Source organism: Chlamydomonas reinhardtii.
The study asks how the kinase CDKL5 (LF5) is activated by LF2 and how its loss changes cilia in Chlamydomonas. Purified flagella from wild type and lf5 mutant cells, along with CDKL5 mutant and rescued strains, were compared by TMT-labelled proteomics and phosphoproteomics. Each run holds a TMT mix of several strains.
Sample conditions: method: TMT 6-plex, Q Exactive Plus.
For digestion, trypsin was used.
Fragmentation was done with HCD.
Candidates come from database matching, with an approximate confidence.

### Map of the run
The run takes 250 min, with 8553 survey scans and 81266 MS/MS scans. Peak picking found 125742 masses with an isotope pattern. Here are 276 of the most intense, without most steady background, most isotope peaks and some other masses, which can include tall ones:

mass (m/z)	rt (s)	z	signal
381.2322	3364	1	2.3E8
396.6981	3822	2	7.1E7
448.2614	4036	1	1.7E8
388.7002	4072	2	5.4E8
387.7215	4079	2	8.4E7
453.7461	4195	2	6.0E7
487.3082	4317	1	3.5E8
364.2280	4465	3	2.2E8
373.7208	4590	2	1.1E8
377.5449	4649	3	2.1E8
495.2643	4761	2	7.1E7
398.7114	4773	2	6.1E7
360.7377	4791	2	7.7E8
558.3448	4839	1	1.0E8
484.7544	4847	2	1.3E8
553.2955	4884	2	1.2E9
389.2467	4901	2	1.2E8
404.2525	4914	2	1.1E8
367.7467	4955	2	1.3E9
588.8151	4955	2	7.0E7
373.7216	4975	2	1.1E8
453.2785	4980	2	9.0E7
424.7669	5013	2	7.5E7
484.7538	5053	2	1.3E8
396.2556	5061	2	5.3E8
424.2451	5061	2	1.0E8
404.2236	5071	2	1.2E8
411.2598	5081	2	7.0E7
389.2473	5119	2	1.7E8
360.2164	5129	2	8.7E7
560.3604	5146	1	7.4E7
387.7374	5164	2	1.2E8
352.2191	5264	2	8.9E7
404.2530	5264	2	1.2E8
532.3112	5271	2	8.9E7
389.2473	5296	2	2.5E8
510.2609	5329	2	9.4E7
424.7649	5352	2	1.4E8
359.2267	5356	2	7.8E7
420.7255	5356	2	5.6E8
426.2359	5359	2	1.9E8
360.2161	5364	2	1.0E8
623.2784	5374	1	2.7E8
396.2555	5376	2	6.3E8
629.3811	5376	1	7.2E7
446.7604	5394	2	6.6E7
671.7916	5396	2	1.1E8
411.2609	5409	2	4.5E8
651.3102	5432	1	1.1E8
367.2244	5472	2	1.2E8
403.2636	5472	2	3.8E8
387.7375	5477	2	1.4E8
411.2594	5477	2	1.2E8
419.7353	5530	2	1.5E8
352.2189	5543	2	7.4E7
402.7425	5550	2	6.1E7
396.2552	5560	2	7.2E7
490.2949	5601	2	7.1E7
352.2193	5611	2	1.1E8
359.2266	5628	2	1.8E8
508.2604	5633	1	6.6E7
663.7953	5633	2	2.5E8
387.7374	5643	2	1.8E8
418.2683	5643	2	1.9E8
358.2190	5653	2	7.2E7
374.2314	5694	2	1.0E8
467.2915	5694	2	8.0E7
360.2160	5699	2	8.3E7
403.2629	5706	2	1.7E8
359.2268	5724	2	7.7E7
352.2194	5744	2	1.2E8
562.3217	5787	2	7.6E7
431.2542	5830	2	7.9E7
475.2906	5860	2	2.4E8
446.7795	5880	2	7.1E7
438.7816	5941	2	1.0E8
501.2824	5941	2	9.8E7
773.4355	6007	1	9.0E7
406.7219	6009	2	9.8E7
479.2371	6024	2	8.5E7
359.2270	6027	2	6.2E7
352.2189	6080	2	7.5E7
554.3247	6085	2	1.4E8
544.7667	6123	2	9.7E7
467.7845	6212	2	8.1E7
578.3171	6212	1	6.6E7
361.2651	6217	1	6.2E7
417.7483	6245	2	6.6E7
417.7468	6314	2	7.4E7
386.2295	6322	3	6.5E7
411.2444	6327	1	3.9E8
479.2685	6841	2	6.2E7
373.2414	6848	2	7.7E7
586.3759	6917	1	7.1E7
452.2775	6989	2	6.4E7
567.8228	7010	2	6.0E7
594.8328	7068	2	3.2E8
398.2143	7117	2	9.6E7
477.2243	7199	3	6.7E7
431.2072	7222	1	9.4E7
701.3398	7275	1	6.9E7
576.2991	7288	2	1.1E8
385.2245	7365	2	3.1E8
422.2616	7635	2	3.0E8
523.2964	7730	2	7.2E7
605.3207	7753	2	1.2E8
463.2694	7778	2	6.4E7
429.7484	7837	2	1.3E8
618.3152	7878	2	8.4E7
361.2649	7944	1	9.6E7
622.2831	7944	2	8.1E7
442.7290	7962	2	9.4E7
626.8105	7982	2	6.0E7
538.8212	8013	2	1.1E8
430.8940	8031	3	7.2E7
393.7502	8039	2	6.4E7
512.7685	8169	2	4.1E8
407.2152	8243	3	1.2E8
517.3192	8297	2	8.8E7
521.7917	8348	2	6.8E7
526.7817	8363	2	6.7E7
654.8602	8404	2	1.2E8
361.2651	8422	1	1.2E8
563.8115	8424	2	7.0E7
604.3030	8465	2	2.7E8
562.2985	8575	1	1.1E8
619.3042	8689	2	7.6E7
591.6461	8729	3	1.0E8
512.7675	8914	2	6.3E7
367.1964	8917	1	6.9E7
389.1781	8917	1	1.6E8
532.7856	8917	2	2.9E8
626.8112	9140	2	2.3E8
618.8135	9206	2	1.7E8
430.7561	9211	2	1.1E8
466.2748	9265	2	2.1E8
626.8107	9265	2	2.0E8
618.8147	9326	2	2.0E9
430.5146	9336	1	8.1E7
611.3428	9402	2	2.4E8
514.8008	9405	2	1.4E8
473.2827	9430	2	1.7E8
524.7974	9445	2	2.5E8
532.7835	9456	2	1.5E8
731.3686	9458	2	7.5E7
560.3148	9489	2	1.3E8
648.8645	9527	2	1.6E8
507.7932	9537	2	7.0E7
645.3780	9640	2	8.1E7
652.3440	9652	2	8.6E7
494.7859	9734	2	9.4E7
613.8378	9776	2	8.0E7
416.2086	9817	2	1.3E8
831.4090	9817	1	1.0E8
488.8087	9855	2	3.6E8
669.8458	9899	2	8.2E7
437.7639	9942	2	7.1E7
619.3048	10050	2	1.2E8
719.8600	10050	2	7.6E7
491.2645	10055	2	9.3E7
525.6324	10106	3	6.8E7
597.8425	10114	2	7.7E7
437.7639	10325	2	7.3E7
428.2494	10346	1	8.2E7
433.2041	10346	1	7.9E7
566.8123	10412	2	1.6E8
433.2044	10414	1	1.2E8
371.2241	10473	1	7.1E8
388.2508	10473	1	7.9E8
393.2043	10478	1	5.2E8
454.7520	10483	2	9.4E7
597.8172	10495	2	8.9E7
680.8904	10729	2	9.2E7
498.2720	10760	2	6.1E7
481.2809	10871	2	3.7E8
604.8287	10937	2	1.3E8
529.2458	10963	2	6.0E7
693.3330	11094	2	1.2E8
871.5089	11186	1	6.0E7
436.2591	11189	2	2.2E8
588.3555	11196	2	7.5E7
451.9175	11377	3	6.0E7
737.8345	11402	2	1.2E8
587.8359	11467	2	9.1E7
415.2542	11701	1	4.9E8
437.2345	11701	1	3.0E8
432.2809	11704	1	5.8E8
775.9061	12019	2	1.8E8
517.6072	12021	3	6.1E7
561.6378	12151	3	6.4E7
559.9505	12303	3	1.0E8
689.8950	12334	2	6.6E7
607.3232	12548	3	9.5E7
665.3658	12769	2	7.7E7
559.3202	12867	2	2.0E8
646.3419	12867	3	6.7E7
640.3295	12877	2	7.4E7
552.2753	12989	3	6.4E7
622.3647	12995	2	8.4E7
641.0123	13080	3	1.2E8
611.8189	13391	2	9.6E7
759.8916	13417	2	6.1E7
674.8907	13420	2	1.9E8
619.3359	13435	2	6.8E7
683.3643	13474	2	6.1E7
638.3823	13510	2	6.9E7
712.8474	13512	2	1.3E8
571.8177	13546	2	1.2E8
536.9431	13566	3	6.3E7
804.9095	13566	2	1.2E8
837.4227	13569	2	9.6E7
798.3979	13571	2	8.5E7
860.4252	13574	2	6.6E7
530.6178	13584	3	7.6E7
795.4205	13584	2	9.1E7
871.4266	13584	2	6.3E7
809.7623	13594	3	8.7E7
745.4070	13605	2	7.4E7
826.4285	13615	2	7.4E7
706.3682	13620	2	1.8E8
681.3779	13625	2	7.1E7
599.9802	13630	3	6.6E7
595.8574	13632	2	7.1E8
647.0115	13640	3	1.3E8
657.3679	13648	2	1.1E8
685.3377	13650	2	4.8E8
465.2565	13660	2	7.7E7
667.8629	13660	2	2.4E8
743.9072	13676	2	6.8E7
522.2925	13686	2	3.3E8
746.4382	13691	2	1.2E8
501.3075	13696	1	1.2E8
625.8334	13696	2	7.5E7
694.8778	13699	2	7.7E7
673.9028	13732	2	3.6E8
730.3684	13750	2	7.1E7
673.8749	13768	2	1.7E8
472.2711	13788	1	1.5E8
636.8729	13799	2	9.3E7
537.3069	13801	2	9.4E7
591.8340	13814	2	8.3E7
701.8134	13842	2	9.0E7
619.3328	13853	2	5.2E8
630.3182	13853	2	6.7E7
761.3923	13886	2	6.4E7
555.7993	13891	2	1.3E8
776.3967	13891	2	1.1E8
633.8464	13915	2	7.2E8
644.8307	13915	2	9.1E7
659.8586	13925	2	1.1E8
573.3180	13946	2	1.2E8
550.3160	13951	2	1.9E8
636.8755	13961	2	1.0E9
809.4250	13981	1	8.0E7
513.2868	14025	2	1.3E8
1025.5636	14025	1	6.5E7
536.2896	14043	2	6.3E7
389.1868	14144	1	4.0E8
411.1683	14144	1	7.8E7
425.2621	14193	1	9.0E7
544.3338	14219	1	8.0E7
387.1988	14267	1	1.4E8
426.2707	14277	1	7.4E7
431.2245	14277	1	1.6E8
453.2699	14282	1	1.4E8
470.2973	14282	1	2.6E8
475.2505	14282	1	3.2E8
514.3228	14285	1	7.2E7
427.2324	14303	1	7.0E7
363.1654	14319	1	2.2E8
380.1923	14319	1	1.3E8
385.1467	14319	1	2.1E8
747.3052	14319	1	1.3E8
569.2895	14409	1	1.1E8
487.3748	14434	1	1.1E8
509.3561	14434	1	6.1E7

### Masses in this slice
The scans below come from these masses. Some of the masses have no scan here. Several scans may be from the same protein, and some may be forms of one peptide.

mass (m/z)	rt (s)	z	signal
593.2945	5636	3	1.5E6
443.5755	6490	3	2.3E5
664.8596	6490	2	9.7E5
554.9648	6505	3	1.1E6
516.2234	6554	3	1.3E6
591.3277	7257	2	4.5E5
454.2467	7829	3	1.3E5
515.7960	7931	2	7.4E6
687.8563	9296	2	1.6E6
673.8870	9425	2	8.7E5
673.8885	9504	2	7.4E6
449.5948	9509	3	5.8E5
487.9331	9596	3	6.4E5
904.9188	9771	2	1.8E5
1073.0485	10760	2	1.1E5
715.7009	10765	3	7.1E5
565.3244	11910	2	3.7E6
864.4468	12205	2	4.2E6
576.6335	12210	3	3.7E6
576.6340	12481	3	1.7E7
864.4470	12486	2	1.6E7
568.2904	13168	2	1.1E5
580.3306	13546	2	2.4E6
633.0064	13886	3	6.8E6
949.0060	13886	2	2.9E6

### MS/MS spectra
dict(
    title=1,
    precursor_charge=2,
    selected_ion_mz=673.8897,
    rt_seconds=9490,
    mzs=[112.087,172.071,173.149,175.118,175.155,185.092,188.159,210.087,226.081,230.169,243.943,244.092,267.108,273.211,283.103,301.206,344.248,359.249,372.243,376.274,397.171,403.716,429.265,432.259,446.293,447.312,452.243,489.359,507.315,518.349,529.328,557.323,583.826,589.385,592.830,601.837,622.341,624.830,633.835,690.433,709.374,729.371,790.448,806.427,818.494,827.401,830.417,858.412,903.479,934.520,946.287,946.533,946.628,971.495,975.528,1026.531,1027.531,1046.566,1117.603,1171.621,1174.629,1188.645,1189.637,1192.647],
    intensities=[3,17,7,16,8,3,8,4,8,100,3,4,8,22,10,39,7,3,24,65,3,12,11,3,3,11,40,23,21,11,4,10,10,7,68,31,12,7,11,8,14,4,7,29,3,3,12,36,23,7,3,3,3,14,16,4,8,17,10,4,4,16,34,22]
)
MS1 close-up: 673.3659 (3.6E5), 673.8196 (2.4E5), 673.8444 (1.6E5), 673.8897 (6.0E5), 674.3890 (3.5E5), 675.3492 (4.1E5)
Annotation: y1 +K[+229.1629] (376.274), y2 +I (489.359), y5 +DGE (790.448), y7 +GQ (975.528), y8 +A (1046.566), b1 +[+229.1629]-A (301.206), b2 +A (372.243), b3 +G (429.265), b4 +Q (557.323), b6 +DG (729.371), b7 +E (858.412), b8 +I (971.495), y1-NH3 (359.249), a1 (273.211), a2 (344.248), a4 (529.328), a7 (830.417), cleaved tag (230.169)
ID: [+229.1629]-AAGQDGEIK[+229.1629]
Estimated confidence: firm, 99%

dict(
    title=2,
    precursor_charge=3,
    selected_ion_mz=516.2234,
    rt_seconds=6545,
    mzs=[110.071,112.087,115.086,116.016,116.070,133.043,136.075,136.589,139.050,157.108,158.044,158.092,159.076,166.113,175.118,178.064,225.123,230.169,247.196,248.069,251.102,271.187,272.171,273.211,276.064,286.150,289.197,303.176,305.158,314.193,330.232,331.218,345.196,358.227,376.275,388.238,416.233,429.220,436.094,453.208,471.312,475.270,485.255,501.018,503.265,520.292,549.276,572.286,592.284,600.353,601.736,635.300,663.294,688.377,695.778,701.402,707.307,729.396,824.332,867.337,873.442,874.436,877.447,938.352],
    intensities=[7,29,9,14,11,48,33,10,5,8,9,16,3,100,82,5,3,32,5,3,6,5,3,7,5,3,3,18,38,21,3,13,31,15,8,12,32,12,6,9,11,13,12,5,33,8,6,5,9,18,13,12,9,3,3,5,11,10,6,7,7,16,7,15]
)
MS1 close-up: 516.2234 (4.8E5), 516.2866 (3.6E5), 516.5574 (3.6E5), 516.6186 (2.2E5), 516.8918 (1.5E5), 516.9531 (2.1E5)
Annotation: y1 +R (175.118), y2 +R (331.218), y2++ (166.113), y4++ +YD (305.158), y9++ (601.736), b1 +[+229.1629]-D (345.196), b2 +A (416.233), b3 +S (503.265), b4 +C[+57.0215] (663.294), b6 +C[+57.0215]D (938.352), y1-H2O (157.108), y1-NH3 (158.092), y2-NH3 (314.193), y3-NH3 (429.220), y4-NH3 (592.284), y5-NH3 (707.307), y6-NH3 (867.337), b3-H2O (485.255), a2 (388.238), a3 (475.270), a4 (635.300), internal-AS (159.076), internal-SC[+57.0215] (248.069), internal-C[+57.0215]D (276.064), internal-C[+57.0215]C[+57.0215]D (436.094), immonium R-NH3 (112.087), immonium C(cam) (133.043), immonium Y (136.075), cleaved tag (230.169)
ID: [+229.1629]-DASC[+57.0215]C[+57.0215]DYDRR
Estimated confidence: firm, 99%

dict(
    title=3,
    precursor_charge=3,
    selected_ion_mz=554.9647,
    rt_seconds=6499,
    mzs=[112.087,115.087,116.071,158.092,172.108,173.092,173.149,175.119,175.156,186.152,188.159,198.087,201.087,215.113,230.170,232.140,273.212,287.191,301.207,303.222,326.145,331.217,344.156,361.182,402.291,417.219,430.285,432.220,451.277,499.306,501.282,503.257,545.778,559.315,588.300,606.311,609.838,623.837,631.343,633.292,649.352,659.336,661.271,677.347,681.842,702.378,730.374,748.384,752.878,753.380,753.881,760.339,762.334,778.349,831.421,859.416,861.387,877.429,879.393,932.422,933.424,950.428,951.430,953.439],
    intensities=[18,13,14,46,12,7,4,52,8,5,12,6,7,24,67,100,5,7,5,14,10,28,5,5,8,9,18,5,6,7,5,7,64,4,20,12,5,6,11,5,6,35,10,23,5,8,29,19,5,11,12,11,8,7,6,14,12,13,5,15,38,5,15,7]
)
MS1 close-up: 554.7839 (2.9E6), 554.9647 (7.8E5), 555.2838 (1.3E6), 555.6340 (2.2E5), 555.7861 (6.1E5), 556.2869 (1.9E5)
Annotation: y1 +R (175.119), y2 +G (232.140), y5 +AGG (417.219), y7 +SE (633.292), y8 +E (762.334), y12++ (681.842), b1 +[+229.1629]-A (301.207), b5++ (451.277), b7++ +ES (559.315), b8++ +E (623.837), y1-NH3 (158.092), y2-NH3 (215.113), a1 (273.212), immonium R-NH3 (112.087), cleaved tag (230.170)
ID: [+229.1629]-AAGK[+229.1629]DESEAGGGR
Estimated confidence: firm, 99%

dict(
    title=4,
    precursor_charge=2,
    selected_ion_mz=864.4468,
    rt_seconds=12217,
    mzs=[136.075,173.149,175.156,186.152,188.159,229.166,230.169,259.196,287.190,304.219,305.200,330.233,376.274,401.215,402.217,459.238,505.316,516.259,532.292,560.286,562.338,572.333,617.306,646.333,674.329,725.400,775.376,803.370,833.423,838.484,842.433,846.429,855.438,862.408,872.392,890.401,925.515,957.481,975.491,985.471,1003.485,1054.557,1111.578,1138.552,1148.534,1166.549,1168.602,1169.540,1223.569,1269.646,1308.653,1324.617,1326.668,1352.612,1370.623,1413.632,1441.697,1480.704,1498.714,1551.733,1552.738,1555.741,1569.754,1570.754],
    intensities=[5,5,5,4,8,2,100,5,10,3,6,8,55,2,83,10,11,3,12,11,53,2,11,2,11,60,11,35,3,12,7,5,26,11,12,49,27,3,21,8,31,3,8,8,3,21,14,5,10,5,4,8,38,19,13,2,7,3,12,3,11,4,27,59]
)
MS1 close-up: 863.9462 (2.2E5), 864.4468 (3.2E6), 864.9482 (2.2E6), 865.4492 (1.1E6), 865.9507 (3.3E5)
Annotation: y1 +K[+229.1629] (376.274), y2 +E (505.316), y3 +G (562.338), y4 +Y (725.400), y5 +I (838.484), y6 +S (925.515), y7 +E (1054.557), y8 +G (1111.578), y9 +G (1168.602), y10 +T (1269.646), y11 +G (1326.668), y12 +N[+0.9840] (1441.697), b1 +[+229.1629]-G (287.190), b2 +N[+0.9840] (402.217), b3 +G (459.238), b4 +T (560.286), b5 +G (617.306), b6 +G (674.329), b7 +E (803.370), b8 +S (890.401), b9 +I (1003.485), b10 +Y (1166.549), b11 +G (1223.569), b12 +E (1352.612), y11-H2O (1308.653), b8-H2O (872.392), b9-H2O (985.471), b10-H2O (1148.534), a1 (259.196), a4 (532.292), a6 (646.333), a7 (775.376), a8 (862.408), a9 (975.491), a10 (1138.552), a12 (1324.617), p-H2O++ (855.438), immonium Y (136.075), cleaved tag (230.169)
ID: [+229.1629]-GN[+0.9840]GTGGESIYGEK[+229.1629]
Estimated confidence: firm, 99%

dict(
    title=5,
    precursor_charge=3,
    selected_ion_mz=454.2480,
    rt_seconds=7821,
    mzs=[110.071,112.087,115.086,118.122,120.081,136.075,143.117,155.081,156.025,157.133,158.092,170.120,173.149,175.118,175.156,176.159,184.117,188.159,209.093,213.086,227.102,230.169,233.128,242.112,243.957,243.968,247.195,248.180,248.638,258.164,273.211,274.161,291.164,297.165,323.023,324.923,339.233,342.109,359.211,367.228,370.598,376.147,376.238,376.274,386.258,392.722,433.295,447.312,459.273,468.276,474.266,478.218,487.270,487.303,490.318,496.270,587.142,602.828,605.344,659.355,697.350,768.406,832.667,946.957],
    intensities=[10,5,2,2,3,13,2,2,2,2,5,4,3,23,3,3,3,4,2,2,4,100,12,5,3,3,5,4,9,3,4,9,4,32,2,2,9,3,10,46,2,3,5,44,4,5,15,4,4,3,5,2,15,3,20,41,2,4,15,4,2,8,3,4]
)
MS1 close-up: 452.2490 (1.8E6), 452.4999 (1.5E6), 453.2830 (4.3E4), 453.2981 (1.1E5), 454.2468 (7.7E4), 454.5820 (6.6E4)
Annotation: y1 +K[+229.1629] (376.274), y2 +N (490.318), y3 +N[+0.9840] (605.344), y4 +Y (768.406), b1 +[+229.1629]-H (367.228), b1++ (184.117), b2 +E (496.270), b2++ (248.638), b3++ +P (297.165), a1 (339.233), a2 (468.276), internal-EP-H2O (209.093), internal-EP (227.102), internal-PYN[+0.9840] (376.147), immonium H (110.071), immonium Y (136.075), cleaved tag (230.169)
ID: [+229.1629]-HEPYN[+0.9840]NK[+229.1629]
Estimated confidence: fair, 75%
Also possible: something unlisted [speculative, 25%]

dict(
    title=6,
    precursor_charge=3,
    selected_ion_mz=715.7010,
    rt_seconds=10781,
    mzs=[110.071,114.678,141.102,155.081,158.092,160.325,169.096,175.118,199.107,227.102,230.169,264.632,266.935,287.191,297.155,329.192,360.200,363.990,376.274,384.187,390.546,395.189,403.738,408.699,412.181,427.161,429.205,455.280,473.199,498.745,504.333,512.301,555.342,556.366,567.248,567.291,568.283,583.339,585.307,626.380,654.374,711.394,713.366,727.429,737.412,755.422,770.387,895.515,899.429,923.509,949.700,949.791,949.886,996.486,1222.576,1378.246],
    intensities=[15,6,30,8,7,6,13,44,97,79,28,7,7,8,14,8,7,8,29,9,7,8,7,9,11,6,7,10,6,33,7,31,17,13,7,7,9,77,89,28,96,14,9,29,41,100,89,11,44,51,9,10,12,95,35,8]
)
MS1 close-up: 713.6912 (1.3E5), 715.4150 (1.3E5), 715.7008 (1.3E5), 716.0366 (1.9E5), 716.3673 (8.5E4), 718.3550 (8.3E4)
Annotation: y1 +R (175.118), y4 +AGG (360.200), y7 +PGA (585.307), y9 +GA (713.366), y10 +G (770.387), y11 +E (899.429), y12 +P (996.486), y12++ (498.745), y14 +PE (1222.576), b1 +[+229.1629]-G (287.191), b3 +PA (455.280), b4 +G (512.301), b5 +A (583.339), b6 +A (654.374), b7 +T (755.422), b9 +PA (923.509), y1-NH3 (158.092), y7-NH3 (568.283), b7-H2O (737.412), a5 (555.342), a6 (626.380), a7 (727.429), a9 (895.515), internal-PA-CO (141.102), internal-PG (155.081), internal-PA (169.096), internal-TP (199.107), internal-PE (227.102), internal-PAGA (297.155), internal-PAPE (395.189), internal-PEGGA (412.181), cleaved tag (230.169)
ID: [+229.1629]-GPAGAATPAPEPEGGAPGAAGGR
Estimated confidence: firm, 99%

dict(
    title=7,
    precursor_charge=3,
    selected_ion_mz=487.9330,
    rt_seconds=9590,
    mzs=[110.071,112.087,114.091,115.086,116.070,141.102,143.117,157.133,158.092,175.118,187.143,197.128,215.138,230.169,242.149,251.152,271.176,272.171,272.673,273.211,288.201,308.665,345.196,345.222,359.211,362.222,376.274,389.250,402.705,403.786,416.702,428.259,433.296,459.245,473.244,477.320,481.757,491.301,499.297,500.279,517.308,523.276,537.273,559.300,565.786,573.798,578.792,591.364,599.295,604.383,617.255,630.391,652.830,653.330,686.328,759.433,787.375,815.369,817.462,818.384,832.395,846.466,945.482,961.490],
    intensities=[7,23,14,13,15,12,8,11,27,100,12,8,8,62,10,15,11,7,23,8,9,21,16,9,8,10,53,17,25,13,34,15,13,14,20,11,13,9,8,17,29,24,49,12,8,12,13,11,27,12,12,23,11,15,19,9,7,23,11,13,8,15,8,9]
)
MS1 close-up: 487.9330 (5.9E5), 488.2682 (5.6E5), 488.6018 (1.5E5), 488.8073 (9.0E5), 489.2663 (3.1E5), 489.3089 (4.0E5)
Annotation: y1 +R (175.118), y2 +L (288.201), y3 +T (389.250), y4 +Q (517.308), y5 +L (630.391), y6 +E (759.433), y7 +S (846.466), y8 +D (961.490), y9++ +R (559.300), b1 +[+229.1629]-D (345.196), b2++ +R (251.152), b3++ +D (308.665), b5 +SE (832.395), b5++ (416.702), b6 +L (945.482), b6++ (473.244), b7++ +Q (537.273), y1-NH3 (158.092), y2-NH3 (271.176), y4-H2O (499.297), y4-NH3 (500.279), b2-H2O++ (242.149), b3-NH3 (599.295), b4-NH3 (686.328), b5-NH3 (815.369), b8-H2O++ (578.792), internal-TL-CO (187.143), internal-TL-H2O (197.128), internal-TL (215.138), immonium R-NH3 (112.087), cleaved tag (230.169)
ID: [+229.1629]-DRDSELQTLR
Estimated confidence: firm, 99%

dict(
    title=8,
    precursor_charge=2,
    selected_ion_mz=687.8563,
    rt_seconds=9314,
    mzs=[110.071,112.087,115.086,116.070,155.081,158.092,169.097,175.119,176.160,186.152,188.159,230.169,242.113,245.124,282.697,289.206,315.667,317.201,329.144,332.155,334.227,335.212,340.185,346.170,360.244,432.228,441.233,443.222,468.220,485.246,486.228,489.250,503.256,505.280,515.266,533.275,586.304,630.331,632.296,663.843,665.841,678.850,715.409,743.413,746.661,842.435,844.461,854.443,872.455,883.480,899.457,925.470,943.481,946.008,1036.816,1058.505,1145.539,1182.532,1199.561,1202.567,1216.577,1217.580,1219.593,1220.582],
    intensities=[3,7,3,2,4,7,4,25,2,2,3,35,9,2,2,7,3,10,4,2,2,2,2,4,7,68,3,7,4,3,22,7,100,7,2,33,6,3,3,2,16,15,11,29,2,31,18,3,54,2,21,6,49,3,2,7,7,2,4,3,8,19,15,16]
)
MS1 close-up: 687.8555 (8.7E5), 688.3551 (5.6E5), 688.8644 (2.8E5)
Annotation: y1 +R (175.119), y5 (503.256), y6 +E (632.296), y8 +PL (842.435), y9 +T (943.481), y10 +D (1058.505), b1 +[+229.1629]-S (317.201), b2 +D (432.228), b3 +T (533.275), b4 +P (630.331), b5 +L (743.413), b6 +E (872.455), y1-NH3 (158.092), y2-NH3 (245.124), y3-NH3 (332.155), y5-H2O (485.246), y5-NH3 (486.228), y9-H2O (925.470), b3-H2O (515.266), b6-H2O (854.443), a1 (289.206), a3 (505.280), a6 (844.461), p-H2O++ (678.850), internal-PG (155.081), internal-PGS (242.113), internal-PGSS (329.144), internal-PLE (340.185), internal-TPLE (441.233), immonium R-NH3 (112.087), cleaved tag (230.169)
ID: [+229.1629]-SDTPLEPGSSR
Estimated confidence: firm, 99%

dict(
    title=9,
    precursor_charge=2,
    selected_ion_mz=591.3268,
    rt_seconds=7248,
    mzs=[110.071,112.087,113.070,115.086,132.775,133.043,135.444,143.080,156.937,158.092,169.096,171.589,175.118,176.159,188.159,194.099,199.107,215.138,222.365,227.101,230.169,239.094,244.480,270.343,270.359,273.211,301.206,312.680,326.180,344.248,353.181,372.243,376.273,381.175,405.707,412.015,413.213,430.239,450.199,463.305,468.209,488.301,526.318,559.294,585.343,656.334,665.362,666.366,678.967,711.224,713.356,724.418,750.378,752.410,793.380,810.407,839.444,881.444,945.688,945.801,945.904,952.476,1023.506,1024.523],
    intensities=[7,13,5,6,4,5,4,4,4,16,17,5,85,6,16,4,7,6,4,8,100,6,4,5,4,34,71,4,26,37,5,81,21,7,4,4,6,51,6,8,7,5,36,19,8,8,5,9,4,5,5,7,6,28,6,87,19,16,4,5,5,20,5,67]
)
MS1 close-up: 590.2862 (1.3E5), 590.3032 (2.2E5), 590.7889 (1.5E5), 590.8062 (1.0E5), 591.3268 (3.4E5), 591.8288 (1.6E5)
Annotation: y1 +R (175.118), y4 +SPA (430.239), y6 +PE (656.334), y7 +G (713.356), y8 +P (810.407), y8++ (405.707), y9 +A (881.444), b1 +[+229.1629]-A (301.206), b2 +A (372.243), b4 +PG (526.318), b6 +PE (752.410), b7 +S (839.444), y1-NH3 (158.092), y3-NH3 (326.180), y4-NH3 (413.213), y8-NH3 (793.380), a1 (273.211), a2 (344.248), a6 (724.418), internal-AP (169.096), internal-PE-CO (199.107), internal-PE (227.101), internal-PGPE (381.175), internal-PGPES (468.209), immonium R-NH3 (112.087), cleaved tag (230.169)
ID: [+229.1629]-AAPGPESPAR
Estimated confidence: firm, 99%

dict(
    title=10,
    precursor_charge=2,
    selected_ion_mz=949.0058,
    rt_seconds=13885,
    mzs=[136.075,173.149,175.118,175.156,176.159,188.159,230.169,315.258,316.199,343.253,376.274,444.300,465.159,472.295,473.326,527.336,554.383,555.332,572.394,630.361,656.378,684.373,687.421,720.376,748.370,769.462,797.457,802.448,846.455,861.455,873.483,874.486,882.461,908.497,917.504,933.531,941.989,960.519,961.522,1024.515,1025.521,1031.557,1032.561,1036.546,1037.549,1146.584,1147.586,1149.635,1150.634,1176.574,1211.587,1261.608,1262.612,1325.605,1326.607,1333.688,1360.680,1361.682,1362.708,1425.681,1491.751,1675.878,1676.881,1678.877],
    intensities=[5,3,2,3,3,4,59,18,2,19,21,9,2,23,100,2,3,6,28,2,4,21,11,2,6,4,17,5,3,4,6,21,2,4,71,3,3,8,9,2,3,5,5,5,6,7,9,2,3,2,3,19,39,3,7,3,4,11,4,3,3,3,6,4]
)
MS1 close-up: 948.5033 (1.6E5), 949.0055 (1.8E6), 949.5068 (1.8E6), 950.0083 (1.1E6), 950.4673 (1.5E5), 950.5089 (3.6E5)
Annotation: y1 +K[+229.1629] (376.274), y2 +P (473.326), y3 +V (572.394), y4 +D (687.421), y5 +D (802.448), y6 +A (873.483), y7 +Y (1036.546), y8 +L (1149.635), b1 +[+229.1629]-I (343.253), b2 +E (472.295), b4 +M[+15.9949]E (748.370), b5 +L (861.455), b6 +Y (1024.515), b9 +ADD (1325.605), y3-H2O (554.383), b3-CH4SO (555.332), b4-CH4SO (684.373), b5-CH4SO (797.457), b6-CH4SO (960.519), b7-CH4SO (1031.557), b8-CH4SO (1146.584), b9-CH4SO (1261.608), b10-CH4SO (1360.680), a1 (315.258), a2 (444.300), a4 (720.376), internal-YADD (465.159), immonium Y (136.075), cleaved tag (230.169), b6-CH4SO isotope (961.522), b6 isotope (1025.521), b7-CH4SO isotope (1032.561), y7 isotope (1037.549), b8-CH4SO isotope (1147.586)
ID: [+229.1629]-IEM[+15.9949]ELYADDVPK[+229.1629]
Estimated confidence: firm, 99%

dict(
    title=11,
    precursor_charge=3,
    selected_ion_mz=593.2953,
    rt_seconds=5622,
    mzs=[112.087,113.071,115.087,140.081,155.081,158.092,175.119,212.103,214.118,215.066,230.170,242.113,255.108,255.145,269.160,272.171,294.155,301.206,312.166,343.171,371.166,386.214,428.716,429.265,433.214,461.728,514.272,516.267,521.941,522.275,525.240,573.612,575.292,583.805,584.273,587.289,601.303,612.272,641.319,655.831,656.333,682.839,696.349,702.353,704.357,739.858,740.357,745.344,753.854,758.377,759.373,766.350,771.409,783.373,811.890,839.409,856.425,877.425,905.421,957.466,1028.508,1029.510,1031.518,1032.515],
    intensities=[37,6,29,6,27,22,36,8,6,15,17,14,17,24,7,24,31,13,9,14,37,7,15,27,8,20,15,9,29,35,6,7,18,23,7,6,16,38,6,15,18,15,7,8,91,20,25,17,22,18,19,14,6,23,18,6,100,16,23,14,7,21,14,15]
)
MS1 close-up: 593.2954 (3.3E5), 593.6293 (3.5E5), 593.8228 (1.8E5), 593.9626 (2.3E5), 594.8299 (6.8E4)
Annotation: y1 +R (175.119), y2 +P (272.171), y4 +GG (386.214), y5 +Q (514.272), y6 +S (601.303), y7 +T (702.353), y8 +G (759.373), y9 +P (856.425), y9++ (428.716), y12++ +PGR (583.805), y14++ +GS (655.831), y15++ +P (704.357), y16+++ +R (521.941), b2 +[+42.0106]-GD (215.066), b3 +R (371.166), b5 +PG (525.240), b6 +S (612.272), b8 +PG (766.350), b9++ +R (461.728), b16++ (753.854), y1-NH3 (158.092), y2-NH3 (255.145), y3-NH3 (312.166), y6-NH3 (584.273), y12-NH3++ (575.292), b9-NH3 (905.421), b16-NH3++ (745.344), a3 (343.171), p-H2O+++ (587.289), internal-PG (155.081), internal-GGP (212.103), internal-PGS (242.113), immonium R-NH3 (112.087), y16+++ isotope (522.275), y14++ isotope (656.333)
ID: [+42.0106]-GDRPGSPGRPGTSQGGPR
Estimated confidence: firm, 99%

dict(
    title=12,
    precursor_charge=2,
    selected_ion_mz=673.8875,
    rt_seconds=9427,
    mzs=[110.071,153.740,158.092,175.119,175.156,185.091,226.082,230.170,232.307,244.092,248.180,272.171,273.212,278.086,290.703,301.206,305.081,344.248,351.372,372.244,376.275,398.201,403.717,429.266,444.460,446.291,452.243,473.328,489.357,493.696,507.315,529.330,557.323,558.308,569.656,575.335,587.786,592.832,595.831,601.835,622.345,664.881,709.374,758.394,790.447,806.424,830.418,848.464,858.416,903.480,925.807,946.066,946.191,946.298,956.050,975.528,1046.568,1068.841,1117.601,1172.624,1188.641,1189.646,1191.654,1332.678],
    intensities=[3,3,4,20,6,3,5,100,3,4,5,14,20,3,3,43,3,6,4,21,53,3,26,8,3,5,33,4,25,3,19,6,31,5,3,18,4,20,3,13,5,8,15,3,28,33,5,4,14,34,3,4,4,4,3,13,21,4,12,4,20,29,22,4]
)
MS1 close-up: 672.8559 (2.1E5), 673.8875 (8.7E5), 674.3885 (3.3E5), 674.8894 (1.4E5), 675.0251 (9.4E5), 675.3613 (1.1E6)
Same precursor as scan 1. Shared peaks include that scan's b3, b4, b7, y1, y2, y5, y7 and y8.
Annotation: y1 +K[+229.1629] (376.275), y2 +I (489.357), y5 +DGE (790.447), y7 +GQ (975.528), y8 +A (1046.568), b1 +[+229.1629]-A (301.206), b2 +A (372.244), b3 +G (429.266), b4 +Q (557.323), b7 +DGE (858.416), a1 (273.212), a2 (344.248), a4 (529.330), a7 (830.418), p-H2O++ (664.881), cleaved tag (230.170)
ID: [+229.1629]-AAGQDGEIK[+229.1629]
Estimated confidence: good, 95%

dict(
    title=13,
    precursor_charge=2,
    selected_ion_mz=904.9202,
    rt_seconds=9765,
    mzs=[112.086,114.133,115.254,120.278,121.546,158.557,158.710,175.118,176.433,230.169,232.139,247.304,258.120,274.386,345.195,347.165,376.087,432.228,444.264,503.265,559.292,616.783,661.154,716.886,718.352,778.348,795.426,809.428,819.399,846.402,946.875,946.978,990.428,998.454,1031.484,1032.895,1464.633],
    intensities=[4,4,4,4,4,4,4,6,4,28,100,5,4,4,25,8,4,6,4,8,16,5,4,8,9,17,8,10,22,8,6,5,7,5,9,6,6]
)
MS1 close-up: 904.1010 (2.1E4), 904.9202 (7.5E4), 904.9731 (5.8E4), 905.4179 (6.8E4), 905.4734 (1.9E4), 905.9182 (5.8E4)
Annotation: y1 +R (175.118), y2 +G (232.139), y3 +N[+0.9840] (347.165), y7 (778.348), y9 +PD (990.428), y14 (1464.633), b1 +[+229.1629]-D (345.195), b2 +S (432.228), b3 +A (503.265), b5 +TN (718.352), b6 +T (819.399), b8 +PD (1031.484), immonium R-NH3 (112.086), cleaved tag (230.169)
ID: [+229.1629]-DSATNTPDNSVMN[+0.9840]GR
Estimated confidence: firm, 99%

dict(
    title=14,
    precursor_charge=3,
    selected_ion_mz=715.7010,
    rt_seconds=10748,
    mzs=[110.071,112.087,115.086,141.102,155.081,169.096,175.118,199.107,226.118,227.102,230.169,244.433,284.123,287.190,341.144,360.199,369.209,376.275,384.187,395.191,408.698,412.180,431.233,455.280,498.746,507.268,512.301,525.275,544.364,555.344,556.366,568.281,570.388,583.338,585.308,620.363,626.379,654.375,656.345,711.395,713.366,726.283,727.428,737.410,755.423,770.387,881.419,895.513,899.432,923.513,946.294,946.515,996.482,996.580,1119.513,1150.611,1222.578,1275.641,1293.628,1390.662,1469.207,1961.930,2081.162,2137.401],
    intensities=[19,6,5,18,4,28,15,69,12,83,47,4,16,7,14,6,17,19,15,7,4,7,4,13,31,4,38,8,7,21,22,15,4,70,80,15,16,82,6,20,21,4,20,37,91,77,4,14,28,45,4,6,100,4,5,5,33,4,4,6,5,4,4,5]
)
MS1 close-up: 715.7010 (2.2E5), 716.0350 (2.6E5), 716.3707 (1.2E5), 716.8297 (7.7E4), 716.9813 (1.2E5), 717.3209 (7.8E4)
Same precursor as scan 6. The peaks in common include scan 6's y4, y7, y9, y10, y11, y12, y12++ and y14.
Annotation: y1 +R (175.118), y4 +AGG (360.199), y5 +A (431.233), y7 +PG (585.308), y8 +A (656.345), y9 +G (713.366), y10 +G (770.387), y11 +E (899.432), y12 +P (996.482), y12++ (498.746), y14 +PE (1222.578), y16 +PA (1390.662), y21++ (881.419), b1 +[+229.1629]-G (287.190), b3 +PA (455.280), b4 +G (512.301), b5 +A (583.338), b6 +A (654.375), b7 +T (755.423), b9 +PA (923.513), y7-NH3 (568.281), b7-H2O (737.410), a5 (555.344), a6 (626.379), a7 (727.428), a9 (895.513), internal-PA-CO (141.102), internal-PG (155.081), internal-PA (169.096), internal-TP (199.107), internal-PAG (226.118), internal-PE (227.102), internal-PEG (284.123), internal-PEGG (341.144), internal-PAPE (395.191), internal-PEGGA (412.180), immonium R-NH3 (112.087), cleaved tag (230.169)
ID: [+229.1629]-GPAGAATPAPEPEGGAPGAAGGR
Estimated confidence: firm, 99%

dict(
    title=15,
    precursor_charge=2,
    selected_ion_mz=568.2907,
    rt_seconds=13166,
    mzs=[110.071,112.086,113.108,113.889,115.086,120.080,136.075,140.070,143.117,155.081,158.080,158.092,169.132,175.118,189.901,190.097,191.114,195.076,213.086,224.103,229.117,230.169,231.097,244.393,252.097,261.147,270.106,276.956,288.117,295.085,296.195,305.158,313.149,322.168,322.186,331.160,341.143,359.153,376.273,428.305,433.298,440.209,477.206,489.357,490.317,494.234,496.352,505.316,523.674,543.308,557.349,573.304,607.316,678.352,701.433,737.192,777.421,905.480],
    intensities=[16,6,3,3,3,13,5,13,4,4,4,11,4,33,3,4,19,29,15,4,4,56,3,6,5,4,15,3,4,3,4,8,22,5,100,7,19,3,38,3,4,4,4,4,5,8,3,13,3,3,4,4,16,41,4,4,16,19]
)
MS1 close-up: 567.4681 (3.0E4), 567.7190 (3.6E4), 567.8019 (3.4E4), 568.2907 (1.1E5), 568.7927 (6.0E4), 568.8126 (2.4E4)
Annotation: y1 +R (175.118), y2 +F (322.186), y4 +GD (494.234), y5 +L (607.316), y6 +A (678.352), y7 +V (777.421), y9 +GA (905.480), b2 +ET (231.097), b3 +G (288.117), b4 +A (359.153), y1-NH3 (158.092), y2-NH3 (305.158), y4-NH3 (477.206), b2-H2O (213.086), b3-H2O (270.106), b4-H2O (341.143), b5-H2O (440.209), a4 (331.160), immonium R-NH3 (112.086), immonium F (120.080)
ID: ETGAVALGDFR
Estimated confidence: firm, 99%

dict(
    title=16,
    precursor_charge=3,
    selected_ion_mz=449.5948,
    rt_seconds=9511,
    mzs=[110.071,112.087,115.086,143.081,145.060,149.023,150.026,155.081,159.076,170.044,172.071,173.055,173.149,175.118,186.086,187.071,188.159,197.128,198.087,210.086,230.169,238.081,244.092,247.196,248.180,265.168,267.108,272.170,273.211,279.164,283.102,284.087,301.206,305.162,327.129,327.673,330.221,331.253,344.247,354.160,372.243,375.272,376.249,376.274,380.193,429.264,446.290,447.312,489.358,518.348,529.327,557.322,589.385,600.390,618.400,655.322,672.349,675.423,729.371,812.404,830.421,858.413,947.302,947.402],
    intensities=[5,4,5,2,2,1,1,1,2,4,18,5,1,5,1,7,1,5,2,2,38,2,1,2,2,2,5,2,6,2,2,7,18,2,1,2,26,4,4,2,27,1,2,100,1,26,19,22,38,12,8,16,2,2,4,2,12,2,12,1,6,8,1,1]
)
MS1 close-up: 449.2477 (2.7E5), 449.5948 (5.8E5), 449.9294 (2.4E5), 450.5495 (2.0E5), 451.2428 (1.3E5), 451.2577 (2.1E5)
Same neutral mass as scan 12, in a different charge state. Shared peaks include scan 12's b1, b2, b3, b4, b7, y1 and y2.
Annotation: y1 +K[+229.1629] (376.274), y2 +I (489.358), y3 +E (618.400), y4 +G (675.423), b1 +[+229.1629]-A (301.206), b2 +A (372.243), b3 +G (429.264), b4 +Q (557.322), b5 +D (672.349), b6 +G (729.371), b7 +E (858.413), y3-H2O (600.390), b5-NH3 (655.322), a1 (273.211), a2 (344.247), a4 (529.327), a7 (830.421), internal-DG-CO (145.060), internal-GE-CO (159.076), internal-DG (173.055), internal-GQ (186.086), internal-GE (187.071), internal-QD (244.092), cleaved tag (230.169)
ID: [+229.1629]-AAGQDGEIK[+229.1629]
Estimated confidence: firm, 99%

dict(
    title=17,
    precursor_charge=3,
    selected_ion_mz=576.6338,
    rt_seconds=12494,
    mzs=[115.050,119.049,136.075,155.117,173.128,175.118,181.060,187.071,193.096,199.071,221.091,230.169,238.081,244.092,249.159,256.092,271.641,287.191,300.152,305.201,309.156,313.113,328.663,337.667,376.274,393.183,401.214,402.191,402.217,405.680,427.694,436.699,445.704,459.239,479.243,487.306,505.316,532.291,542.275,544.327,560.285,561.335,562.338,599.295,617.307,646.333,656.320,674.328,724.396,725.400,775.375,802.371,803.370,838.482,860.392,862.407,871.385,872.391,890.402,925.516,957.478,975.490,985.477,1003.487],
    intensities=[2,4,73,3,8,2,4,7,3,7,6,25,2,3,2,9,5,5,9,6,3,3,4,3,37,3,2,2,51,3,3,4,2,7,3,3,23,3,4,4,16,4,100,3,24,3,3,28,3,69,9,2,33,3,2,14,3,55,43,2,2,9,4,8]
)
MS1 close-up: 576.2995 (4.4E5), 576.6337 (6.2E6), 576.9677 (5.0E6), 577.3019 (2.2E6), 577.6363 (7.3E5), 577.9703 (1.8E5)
The same neutral mass as scan 4, at another charge, but 5 min later. The peaks in common include scan 4's b8, b9, y1, y2, y3, y4, y5 and y6.
Annotation: y1 +K[+229.1629] (376.274), y2 +E (505.316), y3 +G (562.338), y4 +Y (725.400), y5 +I (838.482), y6 +S (925.516), b1 +[+229.1629]-G (287.191), b2 +N[+0.9840] (402.217), b3 +G (459.239), b4 +T (560.285), b5 +G (617.307), b6 +G (674.328), b7 +E (803.370), b8 +S (890.402), b9 +I (1003.487), y2-H2O (487.306), y3-H2O (544.327), b4-H2O (542.275), b5-H2O (599.295), b6-H2O (656.320), b8-H2O (872.391), b9-H2O (985.477), a4 (532.291), a6 (646.333), a7 (775.375), a8 (862.407), a9 (975.490), internal-GG (115.050), internal-GE (187.071), internal-YG-CO (193.096), internal-YG (221.091), internal-GGE (244.092), immonium Y (136.075), cleaved tag (230.169)
ID: [+229.1629]-GN[+0.9840]GTGGESIYGEK[+229.1629]
Estimated confidence: firm, 99%

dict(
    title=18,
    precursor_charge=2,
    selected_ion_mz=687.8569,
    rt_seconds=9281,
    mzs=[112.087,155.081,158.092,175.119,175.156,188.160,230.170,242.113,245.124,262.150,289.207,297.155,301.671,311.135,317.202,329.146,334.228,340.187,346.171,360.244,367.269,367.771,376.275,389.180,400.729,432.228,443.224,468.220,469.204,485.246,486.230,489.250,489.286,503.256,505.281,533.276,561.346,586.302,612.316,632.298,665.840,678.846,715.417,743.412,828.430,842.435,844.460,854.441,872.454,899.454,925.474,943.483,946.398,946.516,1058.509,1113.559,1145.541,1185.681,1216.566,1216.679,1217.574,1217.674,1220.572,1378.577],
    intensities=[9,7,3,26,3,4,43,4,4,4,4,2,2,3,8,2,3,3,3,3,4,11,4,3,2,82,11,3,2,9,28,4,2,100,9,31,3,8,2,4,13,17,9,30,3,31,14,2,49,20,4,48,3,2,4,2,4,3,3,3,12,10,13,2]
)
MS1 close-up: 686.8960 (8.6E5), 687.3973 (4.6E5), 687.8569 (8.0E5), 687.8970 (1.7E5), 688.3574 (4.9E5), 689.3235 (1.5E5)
The same precursor as scan 8. Recurring here: scan 8's b5, b6, y1, y5, y6, y8, y9 and y10.
Annotation: y1 +R (175.119), y2 +S (262.150), y5 +PGS (503.256), y6 +E (632.298), y8 +PL (842.435), y9 +T (943.483), y10 +D (1058.509), b1 +[+229.1629]-S (317.202), b2 +D (432.228), b3 +T (533.276), b5 +PL (743.412), b6 +E (872.454), b9 +PGS (1113.559), y1-NH3 (158.092), y2-NH3 (245.124), y4-NH3 (389.180), y5-H2O (485.246), y5-NH3 (486.230), y9-H2O (925.474), b4-H2O (612.316), b6-H2O (854.441), a1 (289.207), a3 (505.281), a5 (715.417), a6 (844.460), p-H2O++ (678.846), internal-PG (155.081), internal-PGS (242.113), internal-PGSS (329.146), internal-PLE (340.187), immonium R-NH3 (112.087), cleaved tag (230.170)
ID: [+229.1629]-SDTPLEPGSSR
Estimated confidence: firm, 99%

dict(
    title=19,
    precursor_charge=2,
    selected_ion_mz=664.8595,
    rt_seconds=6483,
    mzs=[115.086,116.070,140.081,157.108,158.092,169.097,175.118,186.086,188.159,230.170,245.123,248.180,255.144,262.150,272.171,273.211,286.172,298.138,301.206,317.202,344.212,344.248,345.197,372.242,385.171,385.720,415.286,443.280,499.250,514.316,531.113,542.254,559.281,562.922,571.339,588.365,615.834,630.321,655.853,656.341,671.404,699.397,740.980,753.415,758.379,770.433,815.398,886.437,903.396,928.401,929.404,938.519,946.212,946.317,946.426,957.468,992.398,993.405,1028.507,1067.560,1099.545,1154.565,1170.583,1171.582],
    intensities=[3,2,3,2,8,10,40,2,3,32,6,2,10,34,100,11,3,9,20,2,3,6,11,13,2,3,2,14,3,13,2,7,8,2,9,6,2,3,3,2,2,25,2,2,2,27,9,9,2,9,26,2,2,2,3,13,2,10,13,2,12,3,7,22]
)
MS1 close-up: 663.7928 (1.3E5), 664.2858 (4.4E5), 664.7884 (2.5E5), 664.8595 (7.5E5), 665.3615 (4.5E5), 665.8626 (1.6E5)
Annotation: y1 +R (175.118), y2 +S (262.150), y5 +PAE (559.281), y6 +A (630.321), y7 +Q (758.379), y8 +G (815.398), y9 +A (886.437), y10 +A (957.468), y11 +A (1028.507), b1 +[+229.1629]-A (301.206), b2 +A (372.242), b3 +A (443.280), b4 +A (514.316), b5 +G (571.339), b6 +Q (699.397), b7 +A (770.433), b9 +PA (938.519), b10 +E (1067.560), y1-H2O (157.108), y1-NH3 (158.092), y2-NH3 (245.123), y5-NH3 (542.254), a1 (273.211), a2 (344.248), a3 (415.286), a6 (671.404), p-H2O++ (655.853), p-NH3++ (656.341), internal-AP (169.097), internal-GQ (186.086), internal-PAE (298.138), internal-PAES (385.171), cleaved tag (230.170)
ID: [+229.1629]-AAAAGQAPAESR
Estimated confidence: firm, 99%

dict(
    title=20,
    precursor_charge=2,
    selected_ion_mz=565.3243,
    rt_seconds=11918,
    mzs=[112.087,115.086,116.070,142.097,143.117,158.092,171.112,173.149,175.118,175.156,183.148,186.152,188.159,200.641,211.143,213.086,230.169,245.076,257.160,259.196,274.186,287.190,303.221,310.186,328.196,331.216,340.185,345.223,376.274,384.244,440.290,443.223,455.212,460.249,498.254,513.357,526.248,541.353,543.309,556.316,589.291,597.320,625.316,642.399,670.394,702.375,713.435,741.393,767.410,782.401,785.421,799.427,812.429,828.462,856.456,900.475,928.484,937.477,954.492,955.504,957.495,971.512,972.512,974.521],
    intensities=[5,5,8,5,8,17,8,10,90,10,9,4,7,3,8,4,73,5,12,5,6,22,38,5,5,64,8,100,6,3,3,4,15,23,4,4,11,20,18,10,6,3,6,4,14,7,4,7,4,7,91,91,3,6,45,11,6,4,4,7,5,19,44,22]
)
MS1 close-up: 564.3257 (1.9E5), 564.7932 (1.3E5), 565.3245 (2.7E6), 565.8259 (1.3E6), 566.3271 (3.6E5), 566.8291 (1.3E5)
Annotation: y1 +R (175.118), y2 +V (274.186), y3 +A (345.223), y4 +D (460.249), y5 +E (589.291), y6 +L (702.375), y7 +P (799.427), b1 +[+229.1629]-T (331.216), b3 +PL (541.353), b4 +E (670.394), b5 +D (785.421), b6 +A (856.456), y1-NH3 (158.092), y2-NH3 (257.160), y3-NH3 (328.196), y4-NH3 (443.223), y7-NH3 (782.401), b5-H2O (767.410), a1 (303.221), a3 (513.357), a4 (642.399), a6 (828.462), p-H2O++ (556.316), internal-AV-CO (143.117), internal-AV (171.112), internal-PL-CO (183.148), internal-PL (211.143), internal-ED (245.076), internal-PLE (340.185), internal-PLED (455.212), internal-PLEDA (526.248), internal-PLEDAV (625.316), immonium R-NH3 (112.087), cleaved tag (230.169)
ID: [+229.1629]-TPLEDAVR
Estimated confidence: firm, 99%

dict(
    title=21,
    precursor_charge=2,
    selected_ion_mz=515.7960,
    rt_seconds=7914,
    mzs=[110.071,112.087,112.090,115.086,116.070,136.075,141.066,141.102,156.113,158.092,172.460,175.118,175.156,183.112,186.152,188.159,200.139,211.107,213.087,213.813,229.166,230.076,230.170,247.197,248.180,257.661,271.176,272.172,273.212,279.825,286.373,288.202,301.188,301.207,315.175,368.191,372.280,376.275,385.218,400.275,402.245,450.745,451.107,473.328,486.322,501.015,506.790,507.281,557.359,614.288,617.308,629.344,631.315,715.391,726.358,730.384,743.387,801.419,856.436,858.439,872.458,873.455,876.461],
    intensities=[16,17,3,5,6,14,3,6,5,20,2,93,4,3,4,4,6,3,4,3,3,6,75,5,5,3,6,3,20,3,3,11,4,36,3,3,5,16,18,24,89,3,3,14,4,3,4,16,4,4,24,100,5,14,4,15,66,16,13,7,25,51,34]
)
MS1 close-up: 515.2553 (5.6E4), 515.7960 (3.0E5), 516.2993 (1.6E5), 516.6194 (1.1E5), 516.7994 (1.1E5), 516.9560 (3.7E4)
Annotation: y1 +R (175.118), y2 +I (288.202), y3 +N (402.245), y5 +ND (631.315), y6 +V (730.384), b1 +[+229.1629]-A (301.207), b2 +V (400.275), b4 +ND (629.344), b5 +N (743.387), y1-NH3 (158.092), y2-NH3 (271.176), y3-NH3 (385.218), y5-NH3 (614.288), b5-NH3 (726.358), a1 (273.212), a2 (372.280), a3 (486.322), a5 (715.391), p-H2O++ (506.790), p-NH3++ (507.281), internal-ND (230.076), immonium R-NH3 (112.087), cleaved tag (230.170)
ID: [+229.1629]-AVNDNIR
Estimated confidence: fair, 70%
Also possible: something unlisted [speculative, 30%]

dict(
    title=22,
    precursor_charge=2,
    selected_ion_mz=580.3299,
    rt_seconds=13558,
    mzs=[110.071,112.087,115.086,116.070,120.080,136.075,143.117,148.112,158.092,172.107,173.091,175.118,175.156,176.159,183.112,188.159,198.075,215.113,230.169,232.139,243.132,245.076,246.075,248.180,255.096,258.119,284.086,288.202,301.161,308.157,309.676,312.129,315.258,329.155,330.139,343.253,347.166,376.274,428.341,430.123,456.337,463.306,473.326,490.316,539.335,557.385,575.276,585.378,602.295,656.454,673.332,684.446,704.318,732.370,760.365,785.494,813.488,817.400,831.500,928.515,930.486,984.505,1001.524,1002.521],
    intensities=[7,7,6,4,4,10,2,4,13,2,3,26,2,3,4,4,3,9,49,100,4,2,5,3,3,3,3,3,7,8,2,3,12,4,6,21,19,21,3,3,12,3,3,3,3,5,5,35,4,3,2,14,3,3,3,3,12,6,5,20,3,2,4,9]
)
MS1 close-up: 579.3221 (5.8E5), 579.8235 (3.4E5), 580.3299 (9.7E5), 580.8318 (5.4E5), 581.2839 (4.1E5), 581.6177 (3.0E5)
Annotation: y1 +R (175.118), y2 +G (232.139), y3 +N[+0.9840] (347.166), y5 +VE (575.276), y6 +E (704.318), y7 +L (817.400), b1 +[+229.1629]-L (343.253), b2 +L (456.337), b3 +E (585.378), b4 +V (684.446), b5 +E (813.488), b6 +N[+0.9840] (928.515), y1-NH3 (158.092), y2-NH3 (215.113), y3-H2O (329.155), y3-NH3 (330.139), a1 (315.258), a2 (428.341), a3 (557.385), a4 (656.454), a5 (785.494), internal-LE (243.132), internal-EN[+0.9840] (245.076), immonium R-NH3 (112.087), cleaved tag (230.169)
ID: [+229.1629]-LLEVEN[+0.9840]GR
Estimated confidence: firm, 99%

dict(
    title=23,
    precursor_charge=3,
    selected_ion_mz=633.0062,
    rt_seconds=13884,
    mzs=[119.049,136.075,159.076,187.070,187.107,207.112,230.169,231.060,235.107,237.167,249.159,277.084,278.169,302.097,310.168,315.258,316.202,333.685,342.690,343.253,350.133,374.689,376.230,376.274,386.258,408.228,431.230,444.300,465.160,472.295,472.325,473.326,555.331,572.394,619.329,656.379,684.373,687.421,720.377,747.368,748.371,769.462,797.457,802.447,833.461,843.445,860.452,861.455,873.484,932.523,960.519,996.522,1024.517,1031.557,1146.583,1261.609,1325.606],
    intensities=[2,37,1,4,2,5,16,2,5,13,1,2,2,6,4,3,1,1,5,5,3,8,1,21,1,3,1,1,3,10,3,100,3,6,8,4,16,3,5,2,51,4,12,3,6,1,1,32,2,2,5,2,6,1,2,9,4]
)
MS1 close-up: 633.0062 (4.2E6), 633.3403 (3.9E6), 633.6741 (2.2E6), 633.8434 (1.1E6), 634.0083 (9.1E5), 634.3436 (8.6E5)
The same neutral mass as scan 10, at another charge and at about the same time. Shared peaks include that scan's b6, b9, y1, y2, y3, y4, y5 and y6.
Annotation: y1 +K[+229.1629] (376.274), y2 +P (473.326), y2++ (237.167), y3 +V (572.394), y4 +D (687.421), y5 +D (802.447), y6 +A (873.484), b1 +[+229.1629]-I (343.253), b2 +E (472.295), b3 +M[+15.9949] (619.329), b4 +E (748.371), b5 +L (861.455), b6 +Y (1024.517), b9 +ADD (1325.606), b3-CH4SO (555.331), b4-CH4SO (684.373), b5-CH4SO (797.457), b5-H2O (843.445), b6-CH4SO (960.519), b7-CH4SO (1031.557), b8-CH4SO (1146.583), b9-CH4SO (1261.609), a1 (315.258), a2 (444.300), a4 (720.377), a5 (833.461), a6 (996.522), internal-AD-CO (159.076), internal-AD (187.070), internal-YA-CO (207.112), internal-DD (231.060), internal-YA (235.107), internal-EM[+15.9949] (277.084), internal-ADD (302.097), internal-YAD (350.133), internal-YADD (465.160), immonium Y (136.075), cleaved tag (230.169)
ID: [+229.1629]-IEM[+15.9949]ELYADDVPK[+229.1629]
Estimated confidence: firm, 99%

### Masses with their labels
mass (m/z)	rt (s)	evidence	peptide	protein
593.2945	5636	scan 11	[+42.0106]-GDRPGSPGRPGTSQGGPR	Calpain catalytic domain-containing protein (A0A2K3DB06)
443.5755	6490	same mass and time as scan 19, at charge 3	[+229.1629]-AAAAGQAPAESR	Uncharacterized protein (A0A2K3DX21)
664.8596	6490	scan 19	[+229.1629]-AAAAGQAPAESR	Uncharacterized protein (A0A2K3DX21)
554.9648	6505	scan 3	[+229.1629]-AAGK[+229.1629]DESEAGGGR	Nephrocystin 3-like N-terminal domain-containing protein (A0A2K3DC79)
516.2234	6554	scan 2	[+229.1629]-DASC[+57.0215]C[+57.0215]DYDRR	Protein kinase domain-containing protein (A0A2K3D2U5)
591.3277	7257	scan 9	[+229.1629]-AAPGPESPAR	Nephrocystin 3-like N-terminal domain-containing protein (A0A2K3DC79)
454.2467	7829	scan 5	[+229.1629]-HEPYN[+0.9840]NK[+229.1629] (uncertain)	Protein kinase domain-containing protein (A0A2K3D2U5), if the peptide is right
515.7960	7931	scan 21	[+229.1629]-AVNDNIR (uncertain)	Calpain catalytic domain-containing protein (A0A2K3DB06), if the peptide is right
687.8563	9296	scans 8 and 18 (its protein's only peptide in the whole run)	[+229.1629]-SDTPLEPGSSR	PGG domain-containing protein (A0A2K3DUR2) (rests on one peptide)
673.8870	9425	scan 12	[+229.1629]-AAGQDGEIK[+229.1629]	Calpain catalytic domain-containing protein (A0A2K3DB06)
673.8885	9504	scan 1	[+229.1629]-AAGQDGEIK[+229.1629]	Calpain catalytic domain-containing protein (A0A2K3DB06)
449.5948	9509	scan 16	[+229.1629]-AAGQDGEIK[+229.1629]	Calpain catalytic domain-containing protein (A0A2K3DB06)
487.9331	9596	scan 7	[+229.1629]-DRDSELQTLR	Uncharacterized protein (A0A2K3DX21)
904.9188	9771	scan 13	[+229.1629]-DSATNTPDNSVMN[+0.9840]GR	Protein kinase domain-containing protein (A0A2K3D2U5)
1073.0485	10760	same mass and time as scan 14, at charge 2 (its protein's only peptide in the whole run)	[+229.1629]-GPAGAATPAPEPEGGAPGAAGGR	Uncharacterized protein (A0A2K3DAM9) (rests on one peptide)
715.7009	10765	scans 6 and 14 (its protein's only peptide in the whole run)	[+229.1629]-GPAGAATPAPEPEGGAPGAAGGR	Uncharacterized protein (A0A2K3DAM9) (rests on one peptide)
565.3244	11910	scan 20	[+229.1629]-TPLEDAVR	Protein kinase domain-containing protein (A0A2K3D2U5)
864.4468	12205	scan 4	[+229.1629]-GN[+0.9840]GTGGESIYGEK[+229.1629]	cyp1
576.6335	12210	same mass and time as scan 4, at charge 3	[+229.1629]-GN[+0.9840]GTGGESIYGEK[+229.1629]	cyp1
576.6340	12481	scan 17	[+229.1629]-GN[+0.9840]GTGGESIYGEK[+229.1629]	cyp1
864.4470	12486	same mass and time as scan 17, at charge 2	[+229.1629]-GN[+0.9840]GTGGESIYGEK[+229.1629]	cyp1
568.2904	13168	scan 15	ETGAVALGDFR	Protein kinase domain-containing protein (A0A2K3D2U5)
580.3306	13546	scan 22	[+229.1629]-LLEVEN[+0.9840]GR	Uncharacterized protein (A0A2K3DX21)
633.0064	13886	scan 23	[+229.1629]-IEM[+15.9949]ELYADDVPK[+229.1629]	cyp1
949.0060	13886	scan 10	[+229.1629]-IEM[+15.9949]ELYADDVPK[+229.1629]	cyp1

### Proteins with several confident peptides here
- Scans 1, 11, 12 and 16: 2 peptides of Calpain catalytic domain-containing protein (CHLRE_10g448850v5, A0A2K3DB06). These scans cover residues 2-19 and 820-828 of its 891 residues. Scan 21 may belong here too.
- Scans 2, 13, 15 and 20: 4 peptides of Protein kinase domain-containing protein (CHLRE_12g507750v5, A0A2K3D2U5). These scans cover residues 50-59, 93-100, 184-194 and 379-393 of its 566 residues. Scan 5 may belong here too.
- Scans 3 and 9: 2 peptides of Nephrocystin 3-like N-terminal domain-containing protein (CHLRE_10g465650v5, A0A2K3DC79). These scans cover residues 621-630 and 2261-2273 of its 2311 residues.
- Scans 4, 10, 17 and 23: 2 peptides of Peptidyl-prolyl cis-trans isomerase (cyp1, O65104). These scans cover residues 20-31 and 77-89 of its 172 residues.
- Scans 7, 19 and 22: 3 peptides of Uncharacterized protein (CHLRE_03g170900v5, A0A2K3DX21). These scans cover residues 20-29, 194-205 and 382-389 of its 404 residues.